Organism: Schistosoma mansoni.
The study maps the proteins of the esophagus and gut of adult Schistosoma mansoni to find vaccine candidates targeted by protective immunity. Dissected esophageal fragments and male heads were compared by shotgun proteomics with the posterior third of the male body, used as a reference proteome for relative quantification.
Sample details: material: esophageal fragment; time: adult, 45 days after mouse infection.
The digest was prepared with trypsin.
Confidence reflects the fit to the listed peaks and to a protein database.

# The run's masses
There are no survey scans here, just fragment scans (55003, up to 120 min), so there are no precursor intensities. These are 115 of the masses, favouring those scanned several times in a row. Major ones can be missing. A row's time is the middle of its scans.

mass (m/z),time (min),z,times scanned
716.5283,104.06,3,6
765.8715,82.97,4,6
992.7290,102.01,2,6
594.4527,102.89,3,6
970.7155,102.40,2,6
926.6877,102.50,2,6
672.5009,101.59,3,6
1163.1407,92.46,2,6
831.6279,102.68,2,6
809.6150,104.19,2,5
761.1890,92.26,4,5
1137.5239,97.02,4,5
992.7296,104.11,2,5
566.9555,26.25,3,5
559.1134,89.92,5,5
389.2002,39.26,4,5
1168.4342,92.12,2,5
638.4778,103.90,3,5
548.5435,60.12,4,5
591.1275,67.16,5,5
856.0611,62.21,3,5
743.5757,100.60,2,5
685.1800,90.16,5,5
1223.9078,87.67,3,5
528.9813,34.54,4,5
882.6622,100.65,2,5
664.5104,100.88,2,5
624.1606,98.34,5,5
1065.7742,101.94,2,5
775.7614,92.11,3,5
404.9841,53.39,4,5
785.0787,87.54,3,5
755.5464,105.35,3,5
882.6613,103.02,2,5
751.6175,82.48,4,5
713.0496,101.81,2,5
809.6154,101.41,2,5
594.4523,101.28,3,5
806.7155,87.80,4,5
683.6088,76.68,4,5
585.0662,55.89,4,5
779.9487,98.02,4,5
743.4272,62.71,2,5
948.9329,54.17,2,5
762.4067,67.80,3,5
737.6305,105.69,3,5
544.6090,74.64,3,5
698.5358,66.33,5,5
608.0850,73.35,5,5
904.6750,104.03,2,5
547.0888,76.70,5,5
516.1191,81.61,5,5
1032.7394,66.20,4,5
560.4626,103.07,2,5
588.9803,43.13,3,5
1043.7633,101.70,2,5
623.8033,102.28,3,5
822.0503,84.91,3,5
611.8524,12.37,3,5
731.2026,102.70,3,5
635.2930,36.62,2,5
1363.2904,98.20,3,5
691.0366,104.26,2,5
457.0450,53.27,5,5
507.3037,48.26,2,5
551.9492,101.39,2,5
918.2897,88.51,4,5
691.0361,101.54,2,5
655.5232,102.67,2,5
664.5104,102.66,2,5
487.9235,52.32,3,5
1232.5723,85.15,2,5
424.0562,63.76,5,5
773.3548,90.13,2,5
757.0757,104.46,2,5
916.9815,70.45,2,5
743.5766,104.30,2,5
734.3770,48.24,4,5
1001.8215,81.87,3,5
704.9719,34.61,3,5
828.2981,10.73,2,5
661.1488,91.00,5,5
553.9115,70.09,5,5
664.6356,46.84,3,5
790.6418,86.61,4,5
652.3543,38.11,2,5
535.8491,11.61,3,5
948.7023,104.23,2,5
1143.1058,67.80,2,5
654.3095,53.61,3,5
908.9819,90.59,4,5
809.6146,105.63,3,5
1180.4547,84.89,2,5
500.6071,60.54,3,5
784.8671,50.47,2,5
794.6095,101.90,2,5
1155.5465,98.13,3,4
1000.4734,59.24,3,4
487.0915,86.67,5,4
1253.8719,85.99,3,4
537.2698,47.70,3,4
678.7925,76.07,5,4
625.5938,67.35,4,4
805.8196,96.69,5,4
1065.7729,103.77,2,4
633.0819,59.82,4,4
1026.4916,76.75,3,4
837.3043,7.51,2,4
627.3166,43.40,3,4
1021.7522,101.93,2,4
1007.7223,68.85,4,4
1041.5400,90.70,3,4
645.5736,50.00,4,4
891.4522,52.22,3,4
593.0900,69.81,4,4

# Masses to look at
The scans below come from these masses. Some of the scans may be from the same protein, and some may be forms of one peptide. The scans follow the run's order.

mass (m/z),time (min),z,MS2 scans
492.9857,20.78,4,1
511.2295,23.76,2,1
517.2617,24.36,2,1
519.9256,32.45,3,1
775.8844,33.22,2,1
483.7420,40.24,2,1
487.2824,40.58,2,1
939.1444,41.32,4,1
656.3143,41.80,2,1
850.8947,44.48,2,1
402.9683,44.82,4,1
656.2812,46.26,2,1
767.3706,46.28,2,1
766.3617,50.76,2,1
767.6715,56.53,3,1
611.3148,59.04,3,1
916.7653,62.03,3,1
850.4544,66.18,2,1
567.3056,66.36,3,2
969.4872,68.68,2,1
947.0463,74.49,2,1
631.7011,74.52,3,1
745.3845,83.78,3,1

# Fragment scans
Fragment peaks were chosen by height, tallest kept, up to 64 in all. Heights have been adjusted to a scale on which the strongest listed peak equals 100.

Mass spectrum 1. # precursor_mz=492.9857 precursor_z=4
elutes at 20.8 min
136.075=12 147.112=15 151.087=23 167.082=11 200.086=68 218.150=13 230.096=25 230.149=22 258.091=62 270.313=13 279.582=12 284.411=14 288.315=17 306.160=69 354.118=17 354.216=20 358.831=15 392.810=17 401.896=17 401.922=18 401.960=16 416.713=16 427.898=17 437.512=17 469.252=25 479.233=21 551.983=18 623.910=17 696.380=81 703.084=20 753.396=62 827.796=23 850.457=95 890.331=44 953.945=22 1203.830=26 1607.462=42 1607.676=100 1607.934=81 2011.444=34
ID: KTPC(+57.02)KPC(+57.02)SC(+57.02)PGGGLNHAK
Posterior probability: 90%
Not ruled out: none found
Protein: Laminin beta chain-related (A0A5K4ERY9)
Annotation:
| m/z | ion |
|---|---|
| 147.112 | y1 |
| 218.150 | y2 |
| 469.252 | y4 |
| 696.380 | y7 |
| 753.396 | y8 |
| 850.457 | y9 |
| 230.149 | b2 |

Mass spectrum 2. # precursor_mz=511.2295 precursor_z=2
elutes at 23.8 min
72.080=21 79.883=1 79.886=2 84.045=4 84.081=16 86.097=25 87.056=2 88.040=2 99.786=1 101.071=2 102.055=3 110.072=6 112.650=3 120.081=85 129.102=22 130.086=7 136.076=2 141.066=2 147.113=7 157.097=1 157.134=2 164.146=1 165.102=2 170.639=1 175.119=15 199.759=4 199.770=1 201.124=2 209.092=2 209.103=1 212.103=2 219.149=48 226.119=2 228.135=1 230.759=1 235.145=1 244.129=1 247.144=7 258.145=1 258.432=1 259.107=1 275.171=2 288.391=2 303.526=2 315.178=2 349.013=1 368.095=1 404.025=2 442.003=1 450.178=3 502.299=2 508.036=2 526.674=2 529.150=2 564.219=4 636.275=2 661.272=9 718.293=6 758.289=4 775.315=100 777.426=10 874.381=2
ID: FVGGPNC(+57.02)DR
Posterior probability: 99%
Not ruled out: none found
Protein: Laminin beta chain-related (A0A5K4ERY9)
Annotation:
| m/z | ion |
|---|---|
| 175.119 | y1 |
| 450.178 | y3 |
| 564.219 | y4 |
| 661.272 | y5 |
| 718.293 | y6 |
| 775.315 | y7 |
| 874.381 | y8 |
| 247.144 | b2 |
| 758.289 | y7-NH3 |
| 219.149 | a2 |
| 129.102 | int(VG-CO) |
| 157.097 | int(VG) |
| 212.103 | int(PN) |
| 72.080 | immonium V |
| 87.056 | immonium N |
| 88.040 | immonium D |
| 120.081 | immonium F |

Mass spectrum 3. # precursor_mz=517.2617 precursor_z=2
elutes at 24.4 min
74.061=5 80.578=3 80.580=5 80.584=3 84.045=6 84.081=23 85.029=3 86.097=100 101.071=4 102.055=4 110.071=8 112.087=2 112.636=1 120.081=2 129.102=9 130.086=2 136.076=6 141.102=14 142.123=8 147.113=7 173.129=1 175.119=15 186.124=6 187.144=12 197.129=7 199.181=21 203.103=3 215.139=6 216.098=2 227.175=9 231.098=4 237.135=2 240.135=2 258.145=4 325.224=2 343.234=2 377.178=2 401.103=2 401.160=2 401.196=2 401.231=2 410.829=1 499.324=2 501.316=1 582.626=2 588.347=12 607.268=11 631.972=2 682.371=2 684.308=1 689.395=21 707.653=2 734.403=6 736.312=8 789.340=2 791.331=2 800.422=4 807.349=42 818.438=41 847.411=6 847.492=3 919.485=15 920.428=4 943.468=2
ID: ILAETESDR
Posterior probability: 99%
Not ruled out: none found
Protein: Laminin beta chain-related (A0A5K4ERY9)
Annotation:
| m/z | ion |
|---|---|
| 175.119 | y1 |
| 377.178 | y3 |
| 607.268 | y5 |
| 736.312 | y6 |
| 807.349 | y7 |
| 920.428 | y8 |
| 227.175 | b2 |
| 789.340 | y7-H2O |
| 199.181 | a2 |
| 203.103 | int(ET-CO) |
| 231.098 | int(ET) |
| 74.061 | immonium T |
| 84.045 | immonium E-H2O |
| 86.097 | immonium L/I |
| 102.055 | immonium E |
| 112.087 | immonium R-NH3 |
Likely also present: ITETSQVVR (2+, m/z 516.79): b2 215.139, y4 501.316, y5 588.347, y6 689.395, y7 818.438, y8 919.485

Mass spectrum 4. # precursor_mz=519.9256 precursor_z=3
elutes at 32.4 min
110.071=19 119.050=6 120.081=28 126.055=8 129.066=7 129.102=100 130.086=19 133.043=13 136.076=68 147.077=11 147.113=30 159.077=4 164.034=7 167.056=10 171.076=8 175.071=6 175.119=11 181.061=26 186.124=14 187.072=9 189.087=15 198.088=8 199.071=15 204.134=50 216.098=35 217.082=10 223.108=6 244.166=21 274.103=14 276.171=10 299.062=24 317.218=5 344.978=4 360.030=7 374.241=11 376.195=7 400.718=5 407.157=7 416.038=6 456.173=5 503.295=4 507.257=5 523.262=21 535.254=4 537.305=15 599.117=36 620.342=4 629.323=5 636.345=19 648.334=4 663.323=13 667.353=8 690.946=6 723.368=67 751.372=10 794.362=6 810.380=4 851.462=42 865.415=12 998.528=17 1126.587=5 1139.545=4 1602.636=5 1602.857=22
ID: SQSEGAFKGEYGIGK
Posterior probability: 99%
Not ruled out: none found
Protein: CSP domain-containing protein (G4LYZ0)
Annotation:
| m/z | ion |
|---|---|
| 147.113 | y1 |
| 204.134 | y2 |
| 317.218 | y3 |
| 374.241 | y4 |
| 537.305 | y5 |
| 723.368 | y7 |
| 851.462 | y8 |
| 998.528 | y9 |
| 1126.587 | y11 |
| 216.098 | b2 |
| 129.102 | y1-H2O |
| 130.086 | y1-NH3 |
| 186.124 | y2-H2O |
| 648.334 | y6-H2O |
| 663.323 | y13-NH3^2 |
| 198.088 | b2-H2O |
| 199.071 | b2-NH3 |
| 129.066 | int(GA) |
| 159.077 | int(EG-CO) |
| 187.072 | int(EG) |
| 189.087 | int(SE-CO) |
| 217.082 | int(SE) |
| 274.103 | int(SEG) |
| 276.171 | int(FK) |
| 407.157 | int(GEYG) |
| 120.081 | immonium F |
| 136.076 | immonium Y |

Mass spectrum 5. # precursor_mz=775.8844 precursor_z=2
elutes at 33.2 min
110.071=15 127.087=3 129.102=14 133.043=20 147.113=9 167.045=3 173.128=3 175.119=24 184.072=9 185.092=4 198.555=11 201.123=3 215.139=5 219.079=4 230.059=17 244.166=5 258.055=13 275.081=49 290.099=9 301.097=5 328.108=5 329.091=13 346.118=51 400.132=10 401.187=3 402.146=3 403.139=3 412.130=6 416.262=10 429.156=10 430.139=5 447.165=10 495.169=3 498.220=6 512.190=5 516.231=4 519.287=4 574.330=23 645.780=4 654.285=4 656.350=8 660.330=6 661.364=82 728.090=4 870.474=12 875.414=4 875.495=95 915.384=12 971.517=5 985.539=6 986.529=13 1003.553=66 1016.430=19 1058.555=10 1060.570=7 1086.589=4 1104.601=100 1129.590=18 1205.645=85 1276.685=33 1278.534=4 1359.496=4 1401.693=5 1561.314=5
ID: C(+57.02)NATTQTISGTGALR
Posterior probability: 99%
Not ruled out: none found
Protein: Aspartate aminotransferase (A0A3Q0KGY5)
Annotation:
| m/z | ion |
|---|---|
| 175.119 | y1 |
| 416.262 | y4 |
| 574.330 | y6 |
| 661.364 | y7 |
| 875.495 | y9 |
| 1003.553 | y10 |
| 1104.601 | y11 |
| 1205.645 | y12 |
| 1276.685 | y13 |
| 275.081 | b2 |
| 346.118 | b3 |
| 447.165 | b4 |
| 985.539 | y10-H2O |
| 986.529 | y10-NH3 |
| 1086.589 | y11-H2O |
| 258.055 | b2-NH3 |
| 328.108 | b3-H2O |
| 329.091 | b3-NH3 |
| 429.156 | b4-H2O |
| 430.139 | b4-NH3 |
| 133.043 | a1 |
| 173.128 | int(IS-CO) |
| 201.123 | int(IS) |
| 215.139 | int(TI) |

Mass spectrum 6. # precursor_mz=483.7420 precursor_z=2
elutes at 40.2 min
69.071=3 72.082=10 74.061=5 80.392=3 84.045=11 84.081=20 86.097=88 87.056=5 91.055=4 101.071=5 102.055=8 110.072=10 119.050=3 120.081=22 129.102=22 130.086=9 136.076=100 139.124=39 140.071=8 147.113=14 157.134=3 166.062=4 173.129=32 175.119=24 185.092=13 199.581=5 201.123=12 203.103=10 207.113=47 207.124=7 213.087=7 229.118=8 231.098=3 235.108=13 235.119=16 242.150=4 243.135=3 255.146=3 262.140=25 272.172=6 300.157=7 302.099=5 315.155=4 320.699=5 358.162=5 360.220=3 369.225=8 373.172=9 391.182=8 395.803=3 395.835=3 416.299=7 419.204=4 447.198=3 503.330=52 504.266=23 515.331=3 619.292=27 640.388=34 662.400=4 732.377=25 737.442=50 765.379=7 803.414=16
ID: YAIDLEDK
Posterior probability: 99%
Not ruled out: none found
Protein: Laminin beta chain-related (A0A5K4ERY9)
Annotation:
| m/z | ion |
|---|---|
| 147.113 | y1 |
| 262.140 | y2 |
| 391.182 | y3 |
| 504.266 | y4 |
| 619.292 | y5 |
| 732.377 | y6 |
| 803.414 | y7 |
| 235.108 | b2 |
| 129.102 | y1-H2O |
| 130.086 | y1-NH3 |
| 373.172 | y3-H2O |
| 207.113 | a2 |
| 201.123 | int(ID-CO) |
| 229.118 | int(ID) |
| 243.135 | int(LE) |
| 300.157 | int(AID) |
| 358.162 | int(DLE) |
| 84.045 | immonium E-H2O |
| 84.081 | immonium K-NH3 |
| 86.097 | immonium L/I |
| 102.055 | immonium E |
| 136.076 | immonium Y |

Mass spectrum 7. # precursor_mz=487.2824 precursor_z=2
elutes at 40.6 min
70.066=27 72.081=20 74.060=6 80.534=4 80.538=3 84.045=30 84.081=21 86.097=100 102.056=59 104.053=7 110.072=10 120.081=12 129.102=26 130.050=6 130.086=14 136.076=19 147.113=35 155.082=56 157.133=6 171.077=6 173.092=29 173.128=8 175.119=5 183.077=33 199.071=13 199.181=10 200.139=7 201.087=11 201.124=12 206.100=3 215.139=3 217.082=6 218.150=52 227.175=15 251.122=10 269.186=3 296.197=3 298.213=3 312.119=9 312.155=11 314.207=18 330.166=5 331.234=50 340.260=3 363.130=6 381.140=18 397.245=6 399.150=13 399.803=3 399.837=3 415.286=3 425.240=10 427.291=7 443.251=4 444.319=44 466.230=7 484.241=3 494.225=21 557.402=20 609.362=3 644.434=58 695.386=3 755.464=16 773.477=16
ID: EAESLLLAK
Posterior probability: 99%
Not ruled out: none found
Protein: Aspartate aminotransferase (A0A3Q0KGY5)
Annotation:
| m/z | ion |
|---|---|
| 147.113 | y1 |
| 218.150 | y2 |
| 331.234 | y3 |
| 444.319 | y4 |
| 557.402 | y5 |
| 644.434 | y6 |
| 773.477 | y7 |
| 201.087 | b2 |
| 129.102 | y1-H2O |
| 130.086 | y1-NH3 |
| 200.139 | y2-H2O |
| 201.124 | y2-NH3 |
| 314.207 | y3-NH3 |
| 427.291 | y4-NH3 |
| 755.464 | y7-H2O |
| 183.077 | b2-H2O |
| 312.119 | b3-H2O |
| 399.150 | b4-H2O |
| 102.056 | a1 |
| 173.092 | a2 |
| 199.071 | int(ES-H2O) |
| 199.181 | int(LL-CO) |
| 217.082 | int(ES) |
| 227.175 | int(LL) |
| 298.213 | int(LLA) |
| 312.155 | int(ESL-H2O) |
| 330.166 | int(ESL) |
| 340.260 | int(LLL) |
| 443.251 | int(ESLL) |
| 84.045 | immonium E-H2O |
| 84.081 | immonium K-NH3 |
| 86.097 | immonium L/I |

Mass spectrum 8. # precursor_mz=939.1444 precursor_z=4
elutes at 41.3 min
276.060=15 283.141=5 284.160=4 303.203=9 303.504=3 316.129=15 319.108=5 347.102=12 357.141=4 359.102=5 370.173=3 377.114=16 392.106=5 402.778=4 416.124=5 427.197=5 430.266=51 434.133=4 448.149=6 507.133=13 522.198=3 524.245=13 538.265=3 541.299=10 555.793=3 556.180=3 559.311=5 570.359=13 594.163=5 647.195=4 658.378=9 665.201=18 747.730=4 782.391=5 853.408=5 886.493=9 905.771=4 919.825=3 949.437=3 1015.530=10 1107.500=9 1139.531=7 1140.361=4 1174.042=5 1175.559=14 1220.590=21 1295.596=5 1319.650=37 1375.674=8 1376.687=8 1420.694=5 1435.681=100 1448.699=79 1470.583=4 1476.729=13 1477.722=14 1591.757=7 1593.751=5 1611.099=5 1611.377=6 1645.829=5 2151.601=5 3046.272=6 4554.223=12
ID: GC(+57.02)TDC(+57.02)AC(+57.02)DPQGSVSLQC(+57.02)HEDTSLC(+57.02)EC(+57.02)RPGIVGK
Posterior probability: 90%
Not ruled out: none found
Protein: Laminin beta chain-related (A0A5K4ERY9)
Annotation:
| m/z | ion |
|---|---|
| 303.203 | y3 |
| 570.359 | y6 |
| 886.493 | y8 |
| 1015.530 | y9 |
| 1175.559 | y10 |
| 1375.674 | y12 |
| 1476.729 | y13 |
| 1591.757 | y14 |
| 319.108 | b3 |
| 434.133 | b4 |
| 594.163 | b5 |
| 665.201 | b6 |
| 416.124 | b4-H2O |
| 647.195 | b6-H2O |
| 1376.687 | y12 iso1 |
| 1477.722 | y13 iso1 |

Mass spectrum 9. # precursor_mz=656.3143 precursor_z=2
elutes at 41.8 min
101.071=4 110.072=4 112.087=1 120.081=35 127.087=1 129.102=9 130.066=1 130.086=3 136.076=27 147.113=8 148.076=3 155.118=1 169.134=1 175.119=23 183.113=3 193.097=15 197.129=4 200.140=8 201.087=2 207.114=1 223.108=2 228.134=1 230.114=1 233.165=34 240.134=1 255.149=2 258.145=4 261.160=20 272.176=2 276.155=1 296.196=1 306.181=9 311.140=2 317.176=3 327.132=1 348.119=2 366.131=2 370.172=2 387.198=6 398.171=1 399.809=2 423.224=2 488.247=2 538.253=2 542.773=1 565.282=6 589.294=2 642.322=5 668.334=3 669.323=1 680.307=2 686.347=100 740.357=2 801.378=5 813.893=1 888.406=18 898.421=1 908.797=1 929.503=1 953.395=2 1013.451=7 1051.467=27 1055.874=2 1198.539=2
ID: LFYSDPTTPDR
Posterior probability: 99%
Not ruled out: none found
Protein: Laminin beta chain-related (A0A5K4ERY9)
Annotation:
| m/z | ion |
|---|---|
| 175.119 | y1 |
| 387.198 | y3 |
| 488.247 | y4 |
| 589.294 | y5 |
| 686.347 | y6 |
| 801.378 | y7 |
| 888.406 | y8 |
| 1051.467 | y9 |
| 1198.539 | y10 |
| 261.160 | b2 |
| 370.172 | y3-NH3 |
| 668.334 | y6-H2O |
| 669.323 | y6-NH3 |
| 233.165 | a2 |
| 311.140 | int(FY) |
| 348.119 | int(YSD-H2O) |
| 366.131 | int(YSD) |
| 398.171 | int(FYS) |
| 112.087 | immonium R-NH3 |
| 120.081 | immonium F |
| 136.076 | immonium Y |

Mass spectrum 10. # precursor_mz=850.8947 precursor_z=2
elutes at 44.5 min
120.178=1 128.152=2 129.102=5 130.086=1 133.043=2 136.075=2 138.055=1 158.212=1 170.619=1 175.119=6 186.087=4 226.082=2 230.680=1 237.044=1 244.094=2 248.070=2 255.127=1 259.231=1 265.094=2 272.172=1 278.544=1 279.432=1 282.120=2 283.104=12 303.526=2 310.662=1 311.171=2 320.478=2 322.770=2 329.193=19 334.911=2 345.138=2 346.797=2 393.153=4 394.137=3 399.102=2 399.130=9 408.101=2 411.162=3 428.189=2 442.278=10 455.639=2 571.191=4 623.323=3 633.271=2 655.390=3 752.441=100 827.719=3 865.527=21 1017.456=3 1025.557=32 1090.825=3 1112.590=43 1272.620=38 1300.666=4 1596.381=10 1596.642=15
ID: ENGQC(+57.02)SC(+57.02)LPNVIGPR
Posterior probability: 99%
Not ruled out: none found
Protein: Laminin beta chain-related (A0A5K4ERY9)
Annotation:
| m/z | ion |
|---|---|
| 175.119 | y1 |
| 272.172 | y2 |
| 329.193 | y3 |
| 442.278 | y4 |
| 655.390 | y6 |
| 752.441 | y7 |
| 865.527 | y8 |
| 1025.557 | y9 |
| 1112.590 | y10 |
| 1272.620 | y11 |
| 244.094 | b2 |
| 226.082 | b2-H2O |
| 283.104 | b3-H2O |
| 411.162 | b4-H2O |
| 571.191 | b5-H2O |
| 186.087 | int(GQ) |
| 248.070 | int(C(+57.02)S) |
| 311.171 | int(PNV) |
| 408.101 | int(C(+57.02)SC(+57.02)) |
| 133.043 | immonium C(cam) |

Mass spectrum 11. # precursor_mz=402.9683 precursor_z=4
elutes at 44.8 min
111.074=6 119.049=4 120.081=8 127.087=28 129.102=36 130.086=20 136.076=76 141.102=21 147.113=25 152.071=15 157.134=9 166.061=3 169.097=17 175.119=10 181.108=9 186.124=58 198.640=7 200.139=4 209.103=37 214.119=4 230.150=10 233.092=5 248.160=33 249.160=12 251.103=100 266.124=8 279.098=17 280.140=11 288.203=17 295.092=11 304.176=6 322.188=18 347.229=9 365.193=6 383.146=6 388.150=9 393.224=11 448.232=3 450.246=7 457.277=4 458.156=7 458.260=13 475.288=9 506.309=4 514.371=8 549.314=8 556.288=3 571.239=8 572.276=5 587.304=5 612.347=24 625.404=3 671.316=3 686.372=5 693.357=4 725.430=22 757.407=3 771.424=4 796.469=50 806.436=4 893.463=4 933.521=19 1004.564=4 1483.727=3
ID: NVDYLAHAIHQVTK
Posterior probability: 99%
Not ruled out: none found
Protein: Aspartate aminotransferase (A0A3Q0KGY5)
Annotation:
| m/z | ion |
|---|---|
| 147.113 | y1 |
| 248.160 | y2 |
| 347.229 | y3 |
| 475.288 | y4 |
| 612.347 | y5 |
| 725.430 | y6 |
| 796.469 | y7 |
| 933.521 | y8 |
| 1004.564 | y9 |
| 214.119 | b2 |
| 129.102 | y1-H2O |
| 130.086 | y1-NH3 |
| 230.150 | y2-H2O |
| 457.277 | y4-H2O |
| 458.260 | y4-NH3 |
| 186.124 | a2 |
| 181.108 | int(AH-CO) |
| 209.103 | int(AH) |
| 251.103 | int(DY-CO) |
| 266.124 | int(HQ) |
| 279.098 | int(DY) |
| 280.140 | int(AHA) |
| 322.188 | int(LAH) |
| 365.193 | int(HQV) |
| 393.224 | int(LAHA) |
| 450.246 | int(AIHQ) |
| 136.076 | immonium Y |

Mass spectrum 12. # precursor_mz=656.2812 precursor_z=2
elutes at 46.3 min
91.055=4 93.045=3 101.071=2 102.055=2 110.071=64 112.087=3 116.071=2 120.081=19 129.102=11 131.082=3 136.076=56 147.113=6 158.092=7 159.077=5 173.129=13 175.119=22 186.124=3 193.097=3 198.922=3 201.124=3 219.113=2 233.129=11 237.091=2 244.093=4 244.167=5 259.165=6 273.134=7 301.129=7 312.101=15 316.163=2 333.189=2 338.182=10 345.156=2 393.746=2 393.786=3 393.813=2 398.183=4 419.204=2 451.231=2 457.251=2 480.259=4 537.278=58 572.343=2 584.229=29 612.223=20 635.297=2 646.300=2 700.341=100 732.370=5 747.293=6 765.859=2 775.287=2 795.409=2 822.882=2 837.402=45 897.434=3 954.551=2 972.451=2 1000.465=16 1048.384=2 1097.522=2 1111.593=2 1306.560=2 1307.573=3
ID: C(+39.99)APYHYGFSAR
Posterior probability: 75%
Not ruled out: none found
Protein: Laminin beta chain-related (A0A5K4ERY9), if the peptide is right
Annotation:
| m/z | ion |
|---|---|
| 175.119 | y1 |
| 333.189 | y3 |
| 480.259 | y4 |
| 537.278 | y5 |
| 700.341 | y6 |
| 837.402 | y7 |
| 419.204 | y7^2 |
| 1000.465 | y8 |
| 1097.522 | y9 |
| 312.101 | b3 |
| 612.223 | b5 |
| 775.287 | b6 |
| 158.092 | y1-NH3 |
| 316.163 | y3-NH3 |
| 584.229 | a5 |
| 747.293 | a6 |
| 131.082 | int(SA-CO) |
| 159.077 | int(SA) |
| 273.134 | int(YH-CO) |
| 301.129 | int(YH) |
| 398.183 | int(PYH) |
| 110.071 | immonium H |
| 112.087 | immonium R-NH3 |
| 120.081 | immonium F |
| 136.076 | immonium Y |

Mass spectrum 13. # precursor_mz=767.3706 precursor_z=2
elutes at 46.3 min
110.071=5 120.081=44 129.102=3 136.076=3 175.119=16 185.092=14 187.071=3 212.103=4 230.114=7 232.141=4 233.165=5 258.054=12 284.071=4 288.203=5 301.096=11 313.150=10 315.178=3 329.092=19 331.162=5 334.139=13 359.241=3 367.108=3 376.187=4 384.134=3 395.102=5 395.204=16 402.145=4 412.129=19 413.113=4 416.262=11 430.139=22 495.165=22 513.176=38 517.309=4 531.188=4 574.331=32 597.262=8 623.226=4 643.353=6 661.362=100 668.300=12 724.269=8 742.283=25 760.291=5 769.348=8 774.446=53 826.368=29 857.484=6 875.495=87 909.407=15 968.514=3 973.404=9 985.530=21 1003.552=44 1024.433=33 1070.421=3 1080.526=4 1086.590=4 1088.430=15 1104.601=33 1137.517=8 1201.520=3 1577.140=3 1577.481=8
Against scan 5, the neutral mass is about 17.03 Da lighter. Recurring here: that scan's y1, y4, y6, y7, y9, y10 and y11. Moved by the same mass: scan 5's b2 to 258.054, b3 to 329.092, b4 to 430.139.
ID: C(+57.02)N(-17.03)ATTQTISGTGALR
Posterior probability: 75%
Not ruled out: none found
Protein: Aspartate aminotransferase (A0A3Q0KGY5), if the peptide is right
Annotation:
| m/z | ion |
|---|---|
| 175.119 | y1 |
| 288.203 | y2 |
| 359.241 | y3 |
| 416.262 | y4 |
| 517.309 | y5 |
| 574.331 | y6 |
| 661.362 | y7 |
| 774.446 | y8 |
| 875.495 | y9 |
| 1003.552 | y10 |
| 1104.601 | y11 |
| 258.054 | b2 |
| 329.092 | b3 |
| 430.139 | b4 |
| 531.188 | b5 |
| 760.291 | b7 |
| 643.353 | y7-H2O |
| 857.484 | y9-H2O |
| 1086.590 | y11-H2O |
| 412.129 | b4-H2O |
| 413.113 | b4-NH3 |
| 513.176 | b5-H2O |
| 742.283 | b7-H2O |
| 301.096 | a3 |
| 402.145 | a4 |
| 212.103 | int(TQ-H2O) |
| 230.114 | int(TQ) |
| 313.150 | int(TTQ-H2O) |
| 331.162 | int(TTQ) |

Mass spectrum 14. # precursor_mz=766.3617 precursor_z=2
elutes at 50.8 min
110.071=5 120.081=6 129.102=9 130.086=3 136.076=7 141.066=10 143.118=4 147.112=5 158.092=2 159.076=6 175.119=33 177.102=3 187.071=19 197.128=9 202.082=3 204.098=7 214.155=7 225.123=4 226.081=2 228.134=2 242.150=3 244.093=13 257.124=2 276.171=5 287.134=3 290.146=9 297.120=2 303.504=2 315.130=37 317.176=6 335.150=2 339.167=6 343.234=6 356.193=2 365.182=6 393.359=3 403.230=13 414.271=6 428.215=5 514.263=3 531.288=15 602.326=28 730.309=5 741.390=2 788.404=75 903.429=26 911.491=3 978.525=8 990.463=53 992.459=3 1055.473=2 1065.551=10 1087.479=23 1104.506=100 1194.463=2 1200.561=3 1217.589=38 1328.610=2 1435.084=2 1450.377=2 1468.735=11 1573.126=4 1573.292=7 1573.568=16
ID: ADQLNSDWAQLDR
Posterior probability: 99%
Not ruled out: none found
Protein: Laminin beta chain-related (A0A5K4ERY9)
Annotation:
| m/z | ion |
|---|---|
| 175.119 | y1 |
| 290.146 | y2 |
| 403.230 | y3 |
| 531.288 | y4 |
| 602.326 | y5 |
| 788.404 | y6 |
| 903.429 | y7 |
| 990.463 | y8 |
| 1104.506 | y9 |
| 1217.589 | y10 |
| 187.071 | b2 |
| 315.130 | b3 |
| 428.215 | b4 |
| 158.092 | y1-NH3 |
| 514.263 | y4-NH3 |
| 1087.479 | y9-NH3 |
| 1200.561 | y10-NH3 |
| 297.120 | b3-H2O |
| 159.076 | a2 |
| 287.134 | a3 |
| 202.082 | int(NS) |
| 214.155 | int(QL-CO) |
| 228.134 | int(LN) |
| 242.150 | int(QL) |
| 244.093 | int(DQ) |
| 356.193 | int(QLN) |

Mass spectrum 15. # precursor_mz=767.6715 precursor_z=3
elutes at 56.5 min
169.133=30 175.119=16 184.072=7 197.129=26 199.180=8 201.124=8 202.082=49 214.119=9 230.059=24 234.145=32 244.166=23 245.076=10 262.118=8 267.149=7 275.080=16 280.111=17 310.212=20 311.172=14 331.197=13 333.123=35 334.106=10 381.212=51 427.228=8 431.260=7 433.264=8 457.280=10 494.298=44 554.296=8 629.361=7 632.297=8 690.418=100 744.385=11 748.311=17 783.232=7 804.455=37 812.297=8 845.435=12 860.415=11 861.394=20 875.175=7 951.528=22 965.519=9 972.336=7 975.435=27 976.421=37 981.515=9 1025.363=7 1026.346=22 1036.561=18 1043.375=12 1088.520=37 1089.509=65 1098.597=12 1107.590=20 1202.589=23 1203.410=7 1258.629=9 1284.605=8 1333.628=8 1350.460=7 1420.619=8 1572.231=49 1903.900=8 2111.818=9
ID: C(+57.02)NC(+57.02)NNHATAC(+57.02)FFNPVLFSK
Posterior probability: 99%
Not ruled out: none found
Protein: Laminin beta chain-related (A0A5K4ERY9)
Annotation:
| m/z | ion |
|---|---|
| 234.145 | y2 |
| 381.212 | y3 |
| 494.298 | y4 |
| 690.418 | y6 |
| 804.455 | y7 |
| 951.528 | y8 |
| 1098.597 | y9 |
| 1258.629 | y10 |
| 275.080 | b2 |
| 972.336 | b8 |
| 1043.375 | b9 |
| 1203.410 | b10 |
| 1350.460 | b11 |
| 783.232 | b6-NH3 |
| 1025.363 | b9-H2O |
| 1026.346 | b9-NH3 |
| 310.212 | int(PVL) |
| 311.172 | int(NPV) |
| 333.123 | int(TAC(+57.02)) |
| 457.280 | int(PVLF) |
Likely also present: ILQGIDLEDESDETDGGIASPK (3+, m/z 768.04): y2 244.166, y3 331.197, y7 629.361, y8 744.385, y9 845.435, y11 1089.509

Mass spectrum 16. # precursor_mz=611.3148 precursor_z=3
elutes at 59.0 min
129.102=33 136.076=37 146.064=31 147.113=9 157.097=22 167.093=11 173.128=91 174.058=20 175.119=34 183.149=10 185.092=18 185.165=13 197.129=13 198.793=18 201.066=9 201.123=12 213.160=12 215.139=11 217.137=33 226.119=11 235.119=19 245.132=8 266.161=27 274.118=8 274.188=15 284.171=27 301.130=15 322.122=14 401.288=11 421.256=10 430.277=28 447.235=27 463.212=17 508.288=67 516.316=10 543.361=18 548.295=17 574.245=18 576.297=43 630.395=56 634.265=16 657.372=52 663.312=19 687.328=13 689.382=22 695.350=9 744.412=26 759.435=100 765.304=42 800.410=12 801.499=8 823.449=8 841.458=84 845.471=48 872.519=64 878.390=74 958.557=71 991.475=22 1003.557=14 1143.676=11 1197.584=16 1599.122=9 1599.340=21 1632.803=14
ID: (+42.01)-MEPPHMLIPSPIYHK
Posterior probability: 99%
Not ruled out: none found
Protein: CSP domain-containing protein (G4LYZ0)
Annotation:
| m/z | ion |
|---|---|
| 147.113 | y1 |
| 284.171 | y2 |
| 447.235 | y3 |
| 657.372 | y5 |
| 841.458 | y7 |
| 174.058 | b1 |
| 634.265 | b5 |
| 765.304 | b6 |
| 878.390 | b7 |
| 991.475 | b8 |
| 129.102 | y1-H2O |
| 266.161 | y2-H2O |
| 823.449 | y7-H2O |
| 146.064 | a1 |
| 463.212 | int(PPHM) |
| 576.297 | int(PPHML) |
| 689.382 | int(PPHMLI) |
| 695.350 | int(PSPIYH) |
| 136.076 | immonium Y |
Likely also present: SIDSDGDGKLTLDDLIR (3+, m/z 611.65): y1 175.119, b2 201.123, y3 401.288, y4 516.316, y7 845.471, y8 958.557, y10 1143.676, y15 1632.803

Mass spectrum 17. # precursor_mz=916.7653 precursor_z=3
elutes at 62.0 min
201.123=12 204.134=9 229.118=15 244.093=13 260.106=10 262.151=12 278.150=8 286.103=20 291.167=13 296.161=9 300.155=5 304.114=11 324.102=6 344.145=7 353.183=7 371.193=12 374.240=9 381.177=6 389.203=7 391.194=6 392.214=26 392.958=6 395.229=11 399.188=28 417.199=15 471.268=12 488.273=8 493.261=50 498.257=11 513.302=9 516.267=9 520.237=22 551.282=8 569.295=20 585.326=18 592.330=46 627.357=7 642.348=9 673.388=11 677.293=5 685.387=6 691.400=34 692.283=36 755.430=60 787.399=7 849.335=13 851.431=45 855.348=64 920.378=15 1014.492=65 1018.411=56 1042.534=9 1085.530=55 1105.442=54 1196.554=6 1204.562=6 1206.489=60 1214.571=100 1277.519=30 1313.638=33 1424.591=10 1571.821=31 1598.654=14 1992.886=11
ID: ESSLVASSTC(+57.02)GLNEVEAYC(+57.02)VVTTSGK
Posterior probability: 99%
Not ruled out: none found
Protein: Laminin beta chain-related (A0A5K4ERY9)
Annotation:
| m/z | ion |
|---|---|
| 204.134 | y2 |
| 291.167 | y3 |
| 392.214 | y4 |
| 493.261 | y5 |
| 592.330 | y6 |
| 691.400 | y7 |
| 851.431 | y8 |
| 1014.492 | y9 |
| 1085.530 | y10 |
| 1214.571 | y11 |
| 1313.638 | y12 |
| 304.114 | b3 |
| 417.199 | b4 |
| 516.267 | b5 |
| 673.388 | y7-H2O |
| 1196.554 | y11-H2O |
| 286.103 | b3-H2O |
| 399.188 | b4-H2O |
| 498.257 | b5-H2O |
| 569.295 | b6-H2O |
| 389.203 | a4 |
| 488.273 | a5 |
| 201.123 | int(SL) |
| 229.118 | int(EV) |
| 244.093 | int(NE) |
| 260.106 | int(C(+57.02)V) |
| 300.155 | int(VEA) |
| 324.102 | int(YC(+57.02)) |
Likely also present: GLKDVEIPPTVSSFATSYYGDEESR (3+, m/z 916.45): y2 262.151, y3 391.194, b5 513.302, y4 520.237, b6 642.348, y6 692.283, b7 755.430, y7 855.348, y8 1018.411, y9 1105.442, y10 1206.489, y12 1424.591, y14 1598.654, y18 1992.886

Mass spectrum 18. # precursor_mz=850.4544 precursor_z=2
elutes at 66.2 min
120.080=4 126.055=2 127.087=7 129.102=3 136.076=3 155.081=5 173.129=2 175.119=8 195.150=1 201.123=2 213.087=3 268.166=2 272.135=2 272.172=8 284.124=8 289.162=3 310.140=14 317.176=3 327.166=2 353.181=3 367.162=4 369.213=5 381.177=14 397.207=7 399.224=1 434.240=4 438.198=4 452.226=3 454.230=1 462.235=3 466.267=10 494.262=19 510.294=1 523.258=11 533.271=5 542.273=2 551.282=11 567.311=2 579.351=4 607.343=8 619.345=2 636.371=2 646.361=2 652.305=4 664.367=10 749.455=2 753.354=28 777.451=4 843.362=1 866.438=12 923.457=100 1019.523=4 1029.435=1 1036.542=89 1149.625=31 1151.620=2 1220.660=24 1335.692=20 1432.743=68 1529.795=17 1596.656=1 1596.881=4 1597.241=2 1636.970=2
ID: LGPPDAILGITEAYNR
Posterior probability: 99%
Not ruled out: none found
Protein: Aspartate aminotransferase (A0A3Q0KGY5)
Annotation:
| m/z | ion |
|---|---|
| 175.119 | y1 |
| 289.162 | y2 |
| 452.226 | y3 |
| 523.258 | y4 |
| 652.305 | y5 |
| 753.354 | y6 |
| 866.438 | y7 |
| 923.457 | y8 |
| 462.235 | y8^2 |
| 1036.542 | y9 |
| 1149.625 | y10 |
| 1220.660 | y11 |
| 1335.692 | y12 |
| 1432.743 | y13 |
| 1529.795 | y14 |
| 268.166 | b3 |
| 551.282 | b6 |
| 664.367 | b7 |
| 777.451 | b8 |
| 272.135 | y2-NH3 |
| 1019.523 | y9-NH3 |
| 533.271 | b6-H2O |
| 646.361 | b7-H2O |
| 636.371 | a7 |
| 749.455 | a8 |
| 127.087 | int(GP-CO) |
| 155.081 | int(GP) |
| 213.087 | int(PD) |
| 284.124 | int(PDA) |
| 310.140 | int(PPD) |
| 367.162 | int(GPPD) |
| 381.177 | int(PPDA) |
| 397.207 | int(PDAI) |
| 494.262 | int(PPDAI) |
| 510.294 | int(PDAIL) |
| 567.311 | int(PDAILG) |
| 607.343 | int(PPDAIL) |
| 136.076 | immonium Y |

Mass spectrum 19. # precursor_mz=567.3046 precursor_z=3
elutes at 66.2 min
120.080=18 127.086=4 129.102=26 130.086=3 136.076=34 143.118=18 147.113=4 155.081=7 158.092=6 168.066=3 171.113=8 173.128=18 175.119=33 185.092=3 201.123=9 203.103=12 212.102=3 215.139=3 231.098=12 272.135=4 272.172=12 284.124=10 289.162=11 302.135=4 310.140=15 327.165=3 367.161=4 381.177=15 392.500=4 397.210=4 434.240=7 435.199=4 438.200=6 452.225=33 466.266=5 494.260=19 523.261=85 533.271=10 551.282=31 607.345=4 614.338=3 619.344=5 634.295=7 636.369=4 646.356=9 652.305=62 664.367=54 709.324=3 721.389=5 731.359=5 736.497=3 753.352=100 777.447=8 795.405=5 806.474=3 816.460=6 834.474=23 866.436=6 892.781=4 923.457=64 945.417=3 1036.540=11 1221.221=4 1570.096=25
The same neutral mass as scan 18, at another charge and at about the same time. Recurring here: that scan's y2, y3, y4, y5, y6, y7, y8 and y9.
ID: LGPPDAILGITEAYNR
Posterior probability: 99%
Not ruled out: none found
Protein: Aspartate aminotransferase (A0A3Q0KGY5)
Annotation:
| m/z | ion |
|---|---|
| 175.119 | y1 |
| 289.162 | y2 |
| 452.225 | y3 |
| 523.261 | y4 |
| 652.305 | y5 |
| 753.352 | y6 |
| 866.436 | y7 |
| 923.457 | y8 |
| 1036.540 | y9 |
| 171.113 | b2 |
| 551.282 | b6 |
| 664.367 | b7 |
| 777.447 | b8 |
| 834.474 | b9 |
| 158.092 | y1-NH3 |
| 272.135 | y2-NH3 |
| 435.199 | y3-NH3 |
| 634.295 | y5-H2O |
| 533.271 | b6-H2O |
| 646.356 | b7-H2O |
| 816.460 | b9-H2O |
| 143.118 | a2 |
| 636.369 | a7 |
| 806.474 | a9 |
| 127.086 | int(GP-CO) |
| 155.081 | int(GP) |
| 203.103 | int(TE-CO) |
| 215.139 | int(IT) |
| 231.098 | int(TE) |
| 284.124 | int(PDA) |
| 302.135 | int(TEA) |
| 310.140 | int(PPD) |
| 367.161 | int(GPPD) |
| 381.177 | int(PPDA) |
| 397.210 | int(PDAI) |
| 494.260 | int(PPDAI) |
| 607.345 | int(PPDAIL) |
| 136.076 | immonium Y |

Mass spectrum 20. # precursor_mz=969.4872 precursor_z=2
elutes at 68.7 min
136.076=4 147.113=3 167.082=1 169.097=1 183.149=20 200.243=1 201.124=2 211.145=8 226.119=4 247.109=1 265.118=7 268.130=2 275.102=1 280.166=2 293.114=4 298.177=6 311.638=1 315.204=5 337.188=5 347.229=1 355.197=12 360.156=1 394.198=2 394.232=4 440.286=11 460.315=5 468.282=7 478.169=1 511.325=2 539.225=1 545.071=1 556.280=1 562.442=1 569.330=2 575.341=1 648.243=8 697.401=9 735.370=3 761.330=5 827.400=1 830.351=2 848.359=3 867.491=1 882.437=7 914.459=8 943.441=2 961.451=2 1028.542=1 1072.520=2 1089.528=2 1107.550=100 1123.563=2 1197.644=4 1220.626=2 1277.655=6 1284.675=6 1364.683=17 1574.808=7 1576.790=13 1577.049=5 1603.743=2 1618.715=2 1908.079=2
ID: EYAPISGIPQFC(+57.02)DLSIK
Posterior probability: 99%
Not ruled out: none found
Protein: Aspartate aminotransferase (A0A3Q0KGY5)
Annotation:
| m/z | ion |
|---|---|
| 147.113 | y1 |
| 347.229 | y3 |
| 460.315 | y4 |
| 575.341 | y5 |
| 735.370 | y6 |
| 882.437 | y7 |
| 1107.550 | y9 |
| 1220.626 | y10 |
| 1277.655 | y11 |
| 1364.683 | y12 |
| 1574.808 | y14 |
| 293.114 | b2 |
| 1089.528 | y9-H2O |
| 275.102 | b2-H2O |
| 556.280 | b5-H2O |
| 265.118 | a2 |
| 169.097 | int(AP) |
| 183.149 | int(PI-CO) |
| 201.124 | int(IS) |
| 211.145 | int(PI) |
| 226.119 | int(PQ) |
| 280.166 | int(PIS-H2O) |
| 298.177 | int(PIS) |
| 355.197 | int(PISG) |
| 468.282 | int(PISGI) |
| 648.243 | int(PQFC(+57.02)D) |
| 761.330 | int(PQFC(+57.02)DL) |
| 136.076 | immonium Y |

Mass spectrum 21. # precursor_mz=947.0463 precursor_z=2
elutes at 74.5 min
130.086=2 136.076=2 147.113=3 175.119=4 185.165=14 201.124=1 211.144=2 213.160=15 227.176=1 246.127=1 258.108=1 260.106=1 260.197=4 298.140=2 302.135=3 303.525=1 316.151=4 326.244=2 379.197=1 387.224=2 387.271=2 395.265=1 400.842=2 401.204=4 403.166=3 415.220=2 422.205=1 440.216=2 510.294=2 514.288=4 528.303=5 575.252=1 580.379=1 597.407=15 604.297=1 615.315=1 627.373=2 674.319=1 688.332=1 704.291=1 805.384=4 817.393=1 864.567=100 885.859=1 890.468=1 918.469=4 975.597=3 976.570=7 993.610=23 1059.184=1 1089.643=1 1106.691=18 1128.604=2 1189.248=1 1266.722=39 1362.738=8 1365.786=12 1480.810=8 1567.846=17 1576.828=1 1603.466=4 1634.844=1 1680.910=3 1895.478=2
ID: VIISDVC(+57.02)LEPGLPIVLR
Posterior probability: 99%
Not ruled out: none found
Protein: Laminin beta chain-related (A0A5K4ERY9)
Annotation:
| m/z | ion |
|---|---|
| 175.119 | y1 |
| 387.271 | y3 |
| 597.407 | y5 |
| 864.567 | y8 |
| 993.610 | y9 |
| 1106.691 | y10 |
| 1266.722 | y11 |
| 1365.786 | y12 |
| 1480.810 | y13 |
| 1567.846 | y14 |
| 213.160 | b2 |
| 326.244 | b3 |
| 528.303 | b5 |
| 627.373 | b6 |
| 580.379 | y5-NH3 |
| 975.597 | y9-H2O |
| 395.265 | b4-H2O |
| 510.294 | b5-H2O |
| 185.165 | a2 |
| 201.124 | int(IS) |
| 211.144 | int(LP) |
| 227.176 | int(II) |
| 260.106 | int(VC(+57.02)) |
| 298.140 | int(ISD-H2O) |
| 302.135 | int(SDV) |
| 316.151 | int(ISD) |
| 403.166 | int(C(+57.02)LE) |
| 415.220 | int(ISDV) |

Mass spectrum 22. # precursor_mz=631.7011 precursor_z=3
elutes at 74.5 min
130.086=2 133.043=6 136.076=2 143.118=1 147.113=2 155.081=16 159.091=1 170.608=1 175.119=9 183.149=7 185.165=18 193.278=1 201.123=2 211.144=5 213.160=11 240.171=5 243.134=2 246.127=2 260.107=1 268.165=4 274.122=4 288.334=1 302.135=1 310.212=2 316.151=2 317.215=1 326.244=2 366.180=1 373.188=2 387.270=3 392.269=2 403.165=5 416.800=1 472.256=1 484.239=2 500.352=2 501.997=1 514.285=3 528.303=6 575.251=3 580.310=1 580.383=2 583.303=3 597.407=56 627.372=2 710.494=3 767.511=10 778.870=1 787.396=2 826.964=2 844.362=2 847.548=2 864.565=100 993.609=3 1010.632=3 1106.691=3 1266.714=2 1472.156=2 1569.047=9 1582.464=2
Same neutral mass as scan 21, at another charge and at about the same time. The peaks in common include scan 21's b6, y1, y3, y5, y8, y9, y10 and y11.
ID: VIISDVC(+57.02)LEPGLPIVLR
Posterior probability: 99%
Not ruled out: none found
Protein: Laminin beta chain-related (A0A5K4ERY9)
Annotation:
| m/z | ion |
|---|---|
| 175.119 | y1 |
| 387.270 | y3 |
| 500.352 | y4 |
| 597.407 | y5 |
| 710.494 | y6 |
| 767.511 | y7 |
| 864.565 | y8 |
| 993.609 | y9 |
| 1106.691 | y10 |
| 1266.714 | y11 |
| 213.160 | b2 |
| 326.244 | b3 |
| 528.303 | b5 |
| 627.372 | b6 |
| 787.396 | b7 |
| 580.383 | y5-NH3 |
| 847.548 | y8-NH3 |
| 185.165 | a2 |
| 155.081 | int(PG) |
| 183.149 | int(LP-CO) |
| 201.123 | int(IS) |
| 211.144 | int(LP) |
| 243.134 | int(LE) |
| 246.127 | int(C(+57.02)L-CO) |
| 260.107 | int(VC(+57.02)) |
| 268.165 | int(PGL) |
| 274.122 | int(C(+57.02)L) |
| 302.135 | int(SDV) |
| 310.212 | int(PIV) |
| 316.151 | int(ISD) |
| 373.188 | int(VC(+57.02)L) |
| 403.165 | int(C(+57.02)LE) |
| 133.043 | immonium C(cam) |

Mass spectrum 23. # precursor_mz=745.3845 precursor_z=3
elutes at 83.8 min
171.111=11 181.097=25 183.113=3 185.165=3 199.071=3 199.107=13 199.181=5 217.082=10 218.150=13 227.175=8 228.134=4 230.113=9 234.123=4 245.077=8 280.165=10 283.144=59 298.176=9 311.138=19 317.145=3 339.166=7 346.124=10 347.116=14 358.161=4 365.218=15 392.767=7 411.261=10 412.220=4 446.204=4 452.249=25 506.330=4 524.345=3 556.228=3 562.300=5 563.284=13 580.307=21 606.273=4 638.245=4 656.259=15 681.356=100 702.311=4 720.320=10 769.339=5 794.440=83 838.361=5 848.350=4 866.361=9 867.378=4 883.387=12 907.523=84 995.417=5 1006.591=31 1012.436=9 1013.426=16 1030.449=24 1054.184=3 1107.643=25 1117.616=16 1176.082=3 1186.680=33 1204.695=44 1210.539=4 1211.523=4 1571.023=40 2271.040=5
ID: YFTDELNFPTVLLTQSFAK
Posterior probability: 99%
Not ruled out: none found
Protein: Aspartate aminotransferase (A0A3Q0KGY5)
Annotation:
| m/z | ion |
|---|---|
| 218.150 | y2 |
| 365.218 | y3 |
| 183.113 | y3^2 |
| 452.249 | y4 |
| 580.307 | y5 |
| 681.356 | y6 |
| 794.440 | y7 |
| 907.523 | y8 |
| 1006.591 | y9 |
| 1107.643 | y10 |
| 1204.695 | y11 |
| 311.138 | b2 |
| 656.259 | b5 |
| 769.339 | b6 |
| 883.387 | b7 |
| 1030.449 | b8 |
| 562.300 | y5-H2O |
| 563.284 | y5-NH3 |
| 1186.680 | y11-H2O |
| 638.245 | b5-H2O |
| 866.361 | b7-NH3 |
| 1012.436 | b8-H2O |
| 1013.426 | b8-NH3 |
| 1210.539 | b10-H2O |
| 1211.523 | b10-NH3 |
| 283.144 | a2 |
| 171.111 | int(PT-CO) |
| 181.097 | int(PT-H2O) |
| 199.071 | int(TD-H2O) |
| 199.107 | int(PT) |
| 199.181 | int(LL-CO) |
| 217.082 | int(TD) |
| 227.175 | int(LL) |
| 228.134 | int(LN) |
| 230.113 | int(TQ) |
| 245.077 | int(DE) |
| 280.165 | int(PTV-H2O) |
| 298.176 | int(PTV) |
| 317.145 | int(TQS) |
| 346.124 | int(TDE) |
| 358.161 | int(DEL) |
| 411.261 | int(PTVL) |
| 524.345 | int(PTVLL) |

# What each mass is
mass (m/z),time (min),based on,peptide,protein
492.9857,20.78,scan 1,KTPC(+57.02)KPC(+57.02)SC(+57.02)PGGGLNHAK,Laminin beta chain-related (A0A5K4ERY9)
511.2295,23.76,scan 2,FVGGPNC(+57.02)DR,Laminin beta chain-related (A0A5K4ERY9)
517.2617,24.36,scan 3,ILAETESDR,Laminin beta chain-related (A0A5K4ERY9)
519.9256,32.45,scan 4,SQSEGAFKGEYGIGK,CSP domain-containing protein (G4LYZ0)
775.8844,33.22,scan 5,C(+57.02)NATTQTISGTGALR,Aspartate aminotransferase (A0A3Q0KGY5)
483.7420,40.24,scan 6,YAIDLEDK,Laminin beta chain-related (A0A5K4ERY9)
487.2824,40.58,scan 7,EAESLLLAK,Aspartate aminotransferase (A0A3Q0KGY5)
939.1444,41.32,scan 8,GC(+57.02)TDC(+57.02)AC(+57.02)DPQGSVSLQC(+57.02)HEDTSLC(+57.02)EC(+57.02)RPGIVGK,Laminin beta chain-related (A0A5K4ERY9)
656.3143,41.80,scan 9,LFYSDPTTPDR,Laminin beta chain-related (A0A5K4ERY9)
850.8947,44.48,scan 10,ENGQC(+57.02)SC(+57.02)LPNVIGPR,Laminin beta chain-related (A0A5K4ERY9)
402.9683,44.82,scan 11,NVDYLAHAIHQVTK,Aspartate aminotransferase (A0A3Q0KGY5)
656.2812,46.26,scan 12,C(+39.99)APYHYGFSAR (uncertain),"Laminin beta chain-related (A0A5K4ERY9), if the peptide is right"
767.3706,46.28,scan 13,C(+57.02)N(-17.03)ATTQTISGTGALR (uncertain),"Aspartate aminotransferase (A0A3Q0KGY5), if the peptide is right"
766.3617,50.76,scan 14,ADQLNSDWAQLDR,Laminin beta chain-related (A0A5K4ERY9)
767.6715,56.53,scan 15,C(+57.02)NC(+57.02)NNHATAC(+57.02)FFNPVLFSK,Laminin beta chain-related (A0A5K4ERY9)
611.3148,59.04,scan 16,(+42.01)-MEPPHMLIPSPIYHK,CSP domain-containing protein (G4LYZ0)
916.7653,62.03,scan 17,ESSLVASSTC(+57.02)GLNEVEAYC(+57.02)VVTTSGK,Laminin beta chain-related (A0A5K4ERY9)
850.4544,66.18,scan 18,LGPPDAILGITEAYNR,Aspartate aminotransferase (A0A3Q0KGY5)
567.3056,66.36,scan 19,LGPPDAILGITEAYNR,Aspartate aminotransferase (A0A3Q0KGY5)
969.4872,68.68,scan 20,EYAPISGIPQFC(+57.02)DLSIK,Aspartate aminotransferase (A0A3Q0KGY5)
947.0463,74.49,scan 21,VIISDVC(+57.02)LEPGLPIVLR,Laminin beta chain-related (A0A5K4ERY9)
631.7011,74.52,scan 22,VIISDVC(+57.02)LEPGLPIVLR,Laminin beta chain-related (A0A5K4ERY9)
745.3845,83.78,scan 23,YFTDELNFPTVLLTQSFAK,Aspartate aminotransferase (A0A3Q0KGY5)

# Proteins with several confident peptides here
- Scans 1, 2, 3, 6, 8, 9, 10, 14, 15, 17, 21 and 22: 11 peptides of Laminin beta chain-related (A0A5K4ERY9). These scans cover residues 47-72, 362-380, 510-518, 648-664, 787-819, 879-896, 1010-1024, 1080-1090, 1327-1339, 1540-1547 and 1551-1559 of its 1781 residues. Scan 12 may belong here too.
- Scans 4 and 16: 2 peptides of CSP domain-containing protein (G4LYZ0). These scans cover residues 1-15 and 21-35 of its 112 residues.
- Scans 5, 7, 11, 18, 19, 20 and 23: 6 peptides of Aspartate aminotransferase (A0A3Q0KGY5). These scans cover residues 24-39, 68-76, 81-97, 111-125, 248-266 and 404-417 of its 417 residues. Scan 13 may belong here too.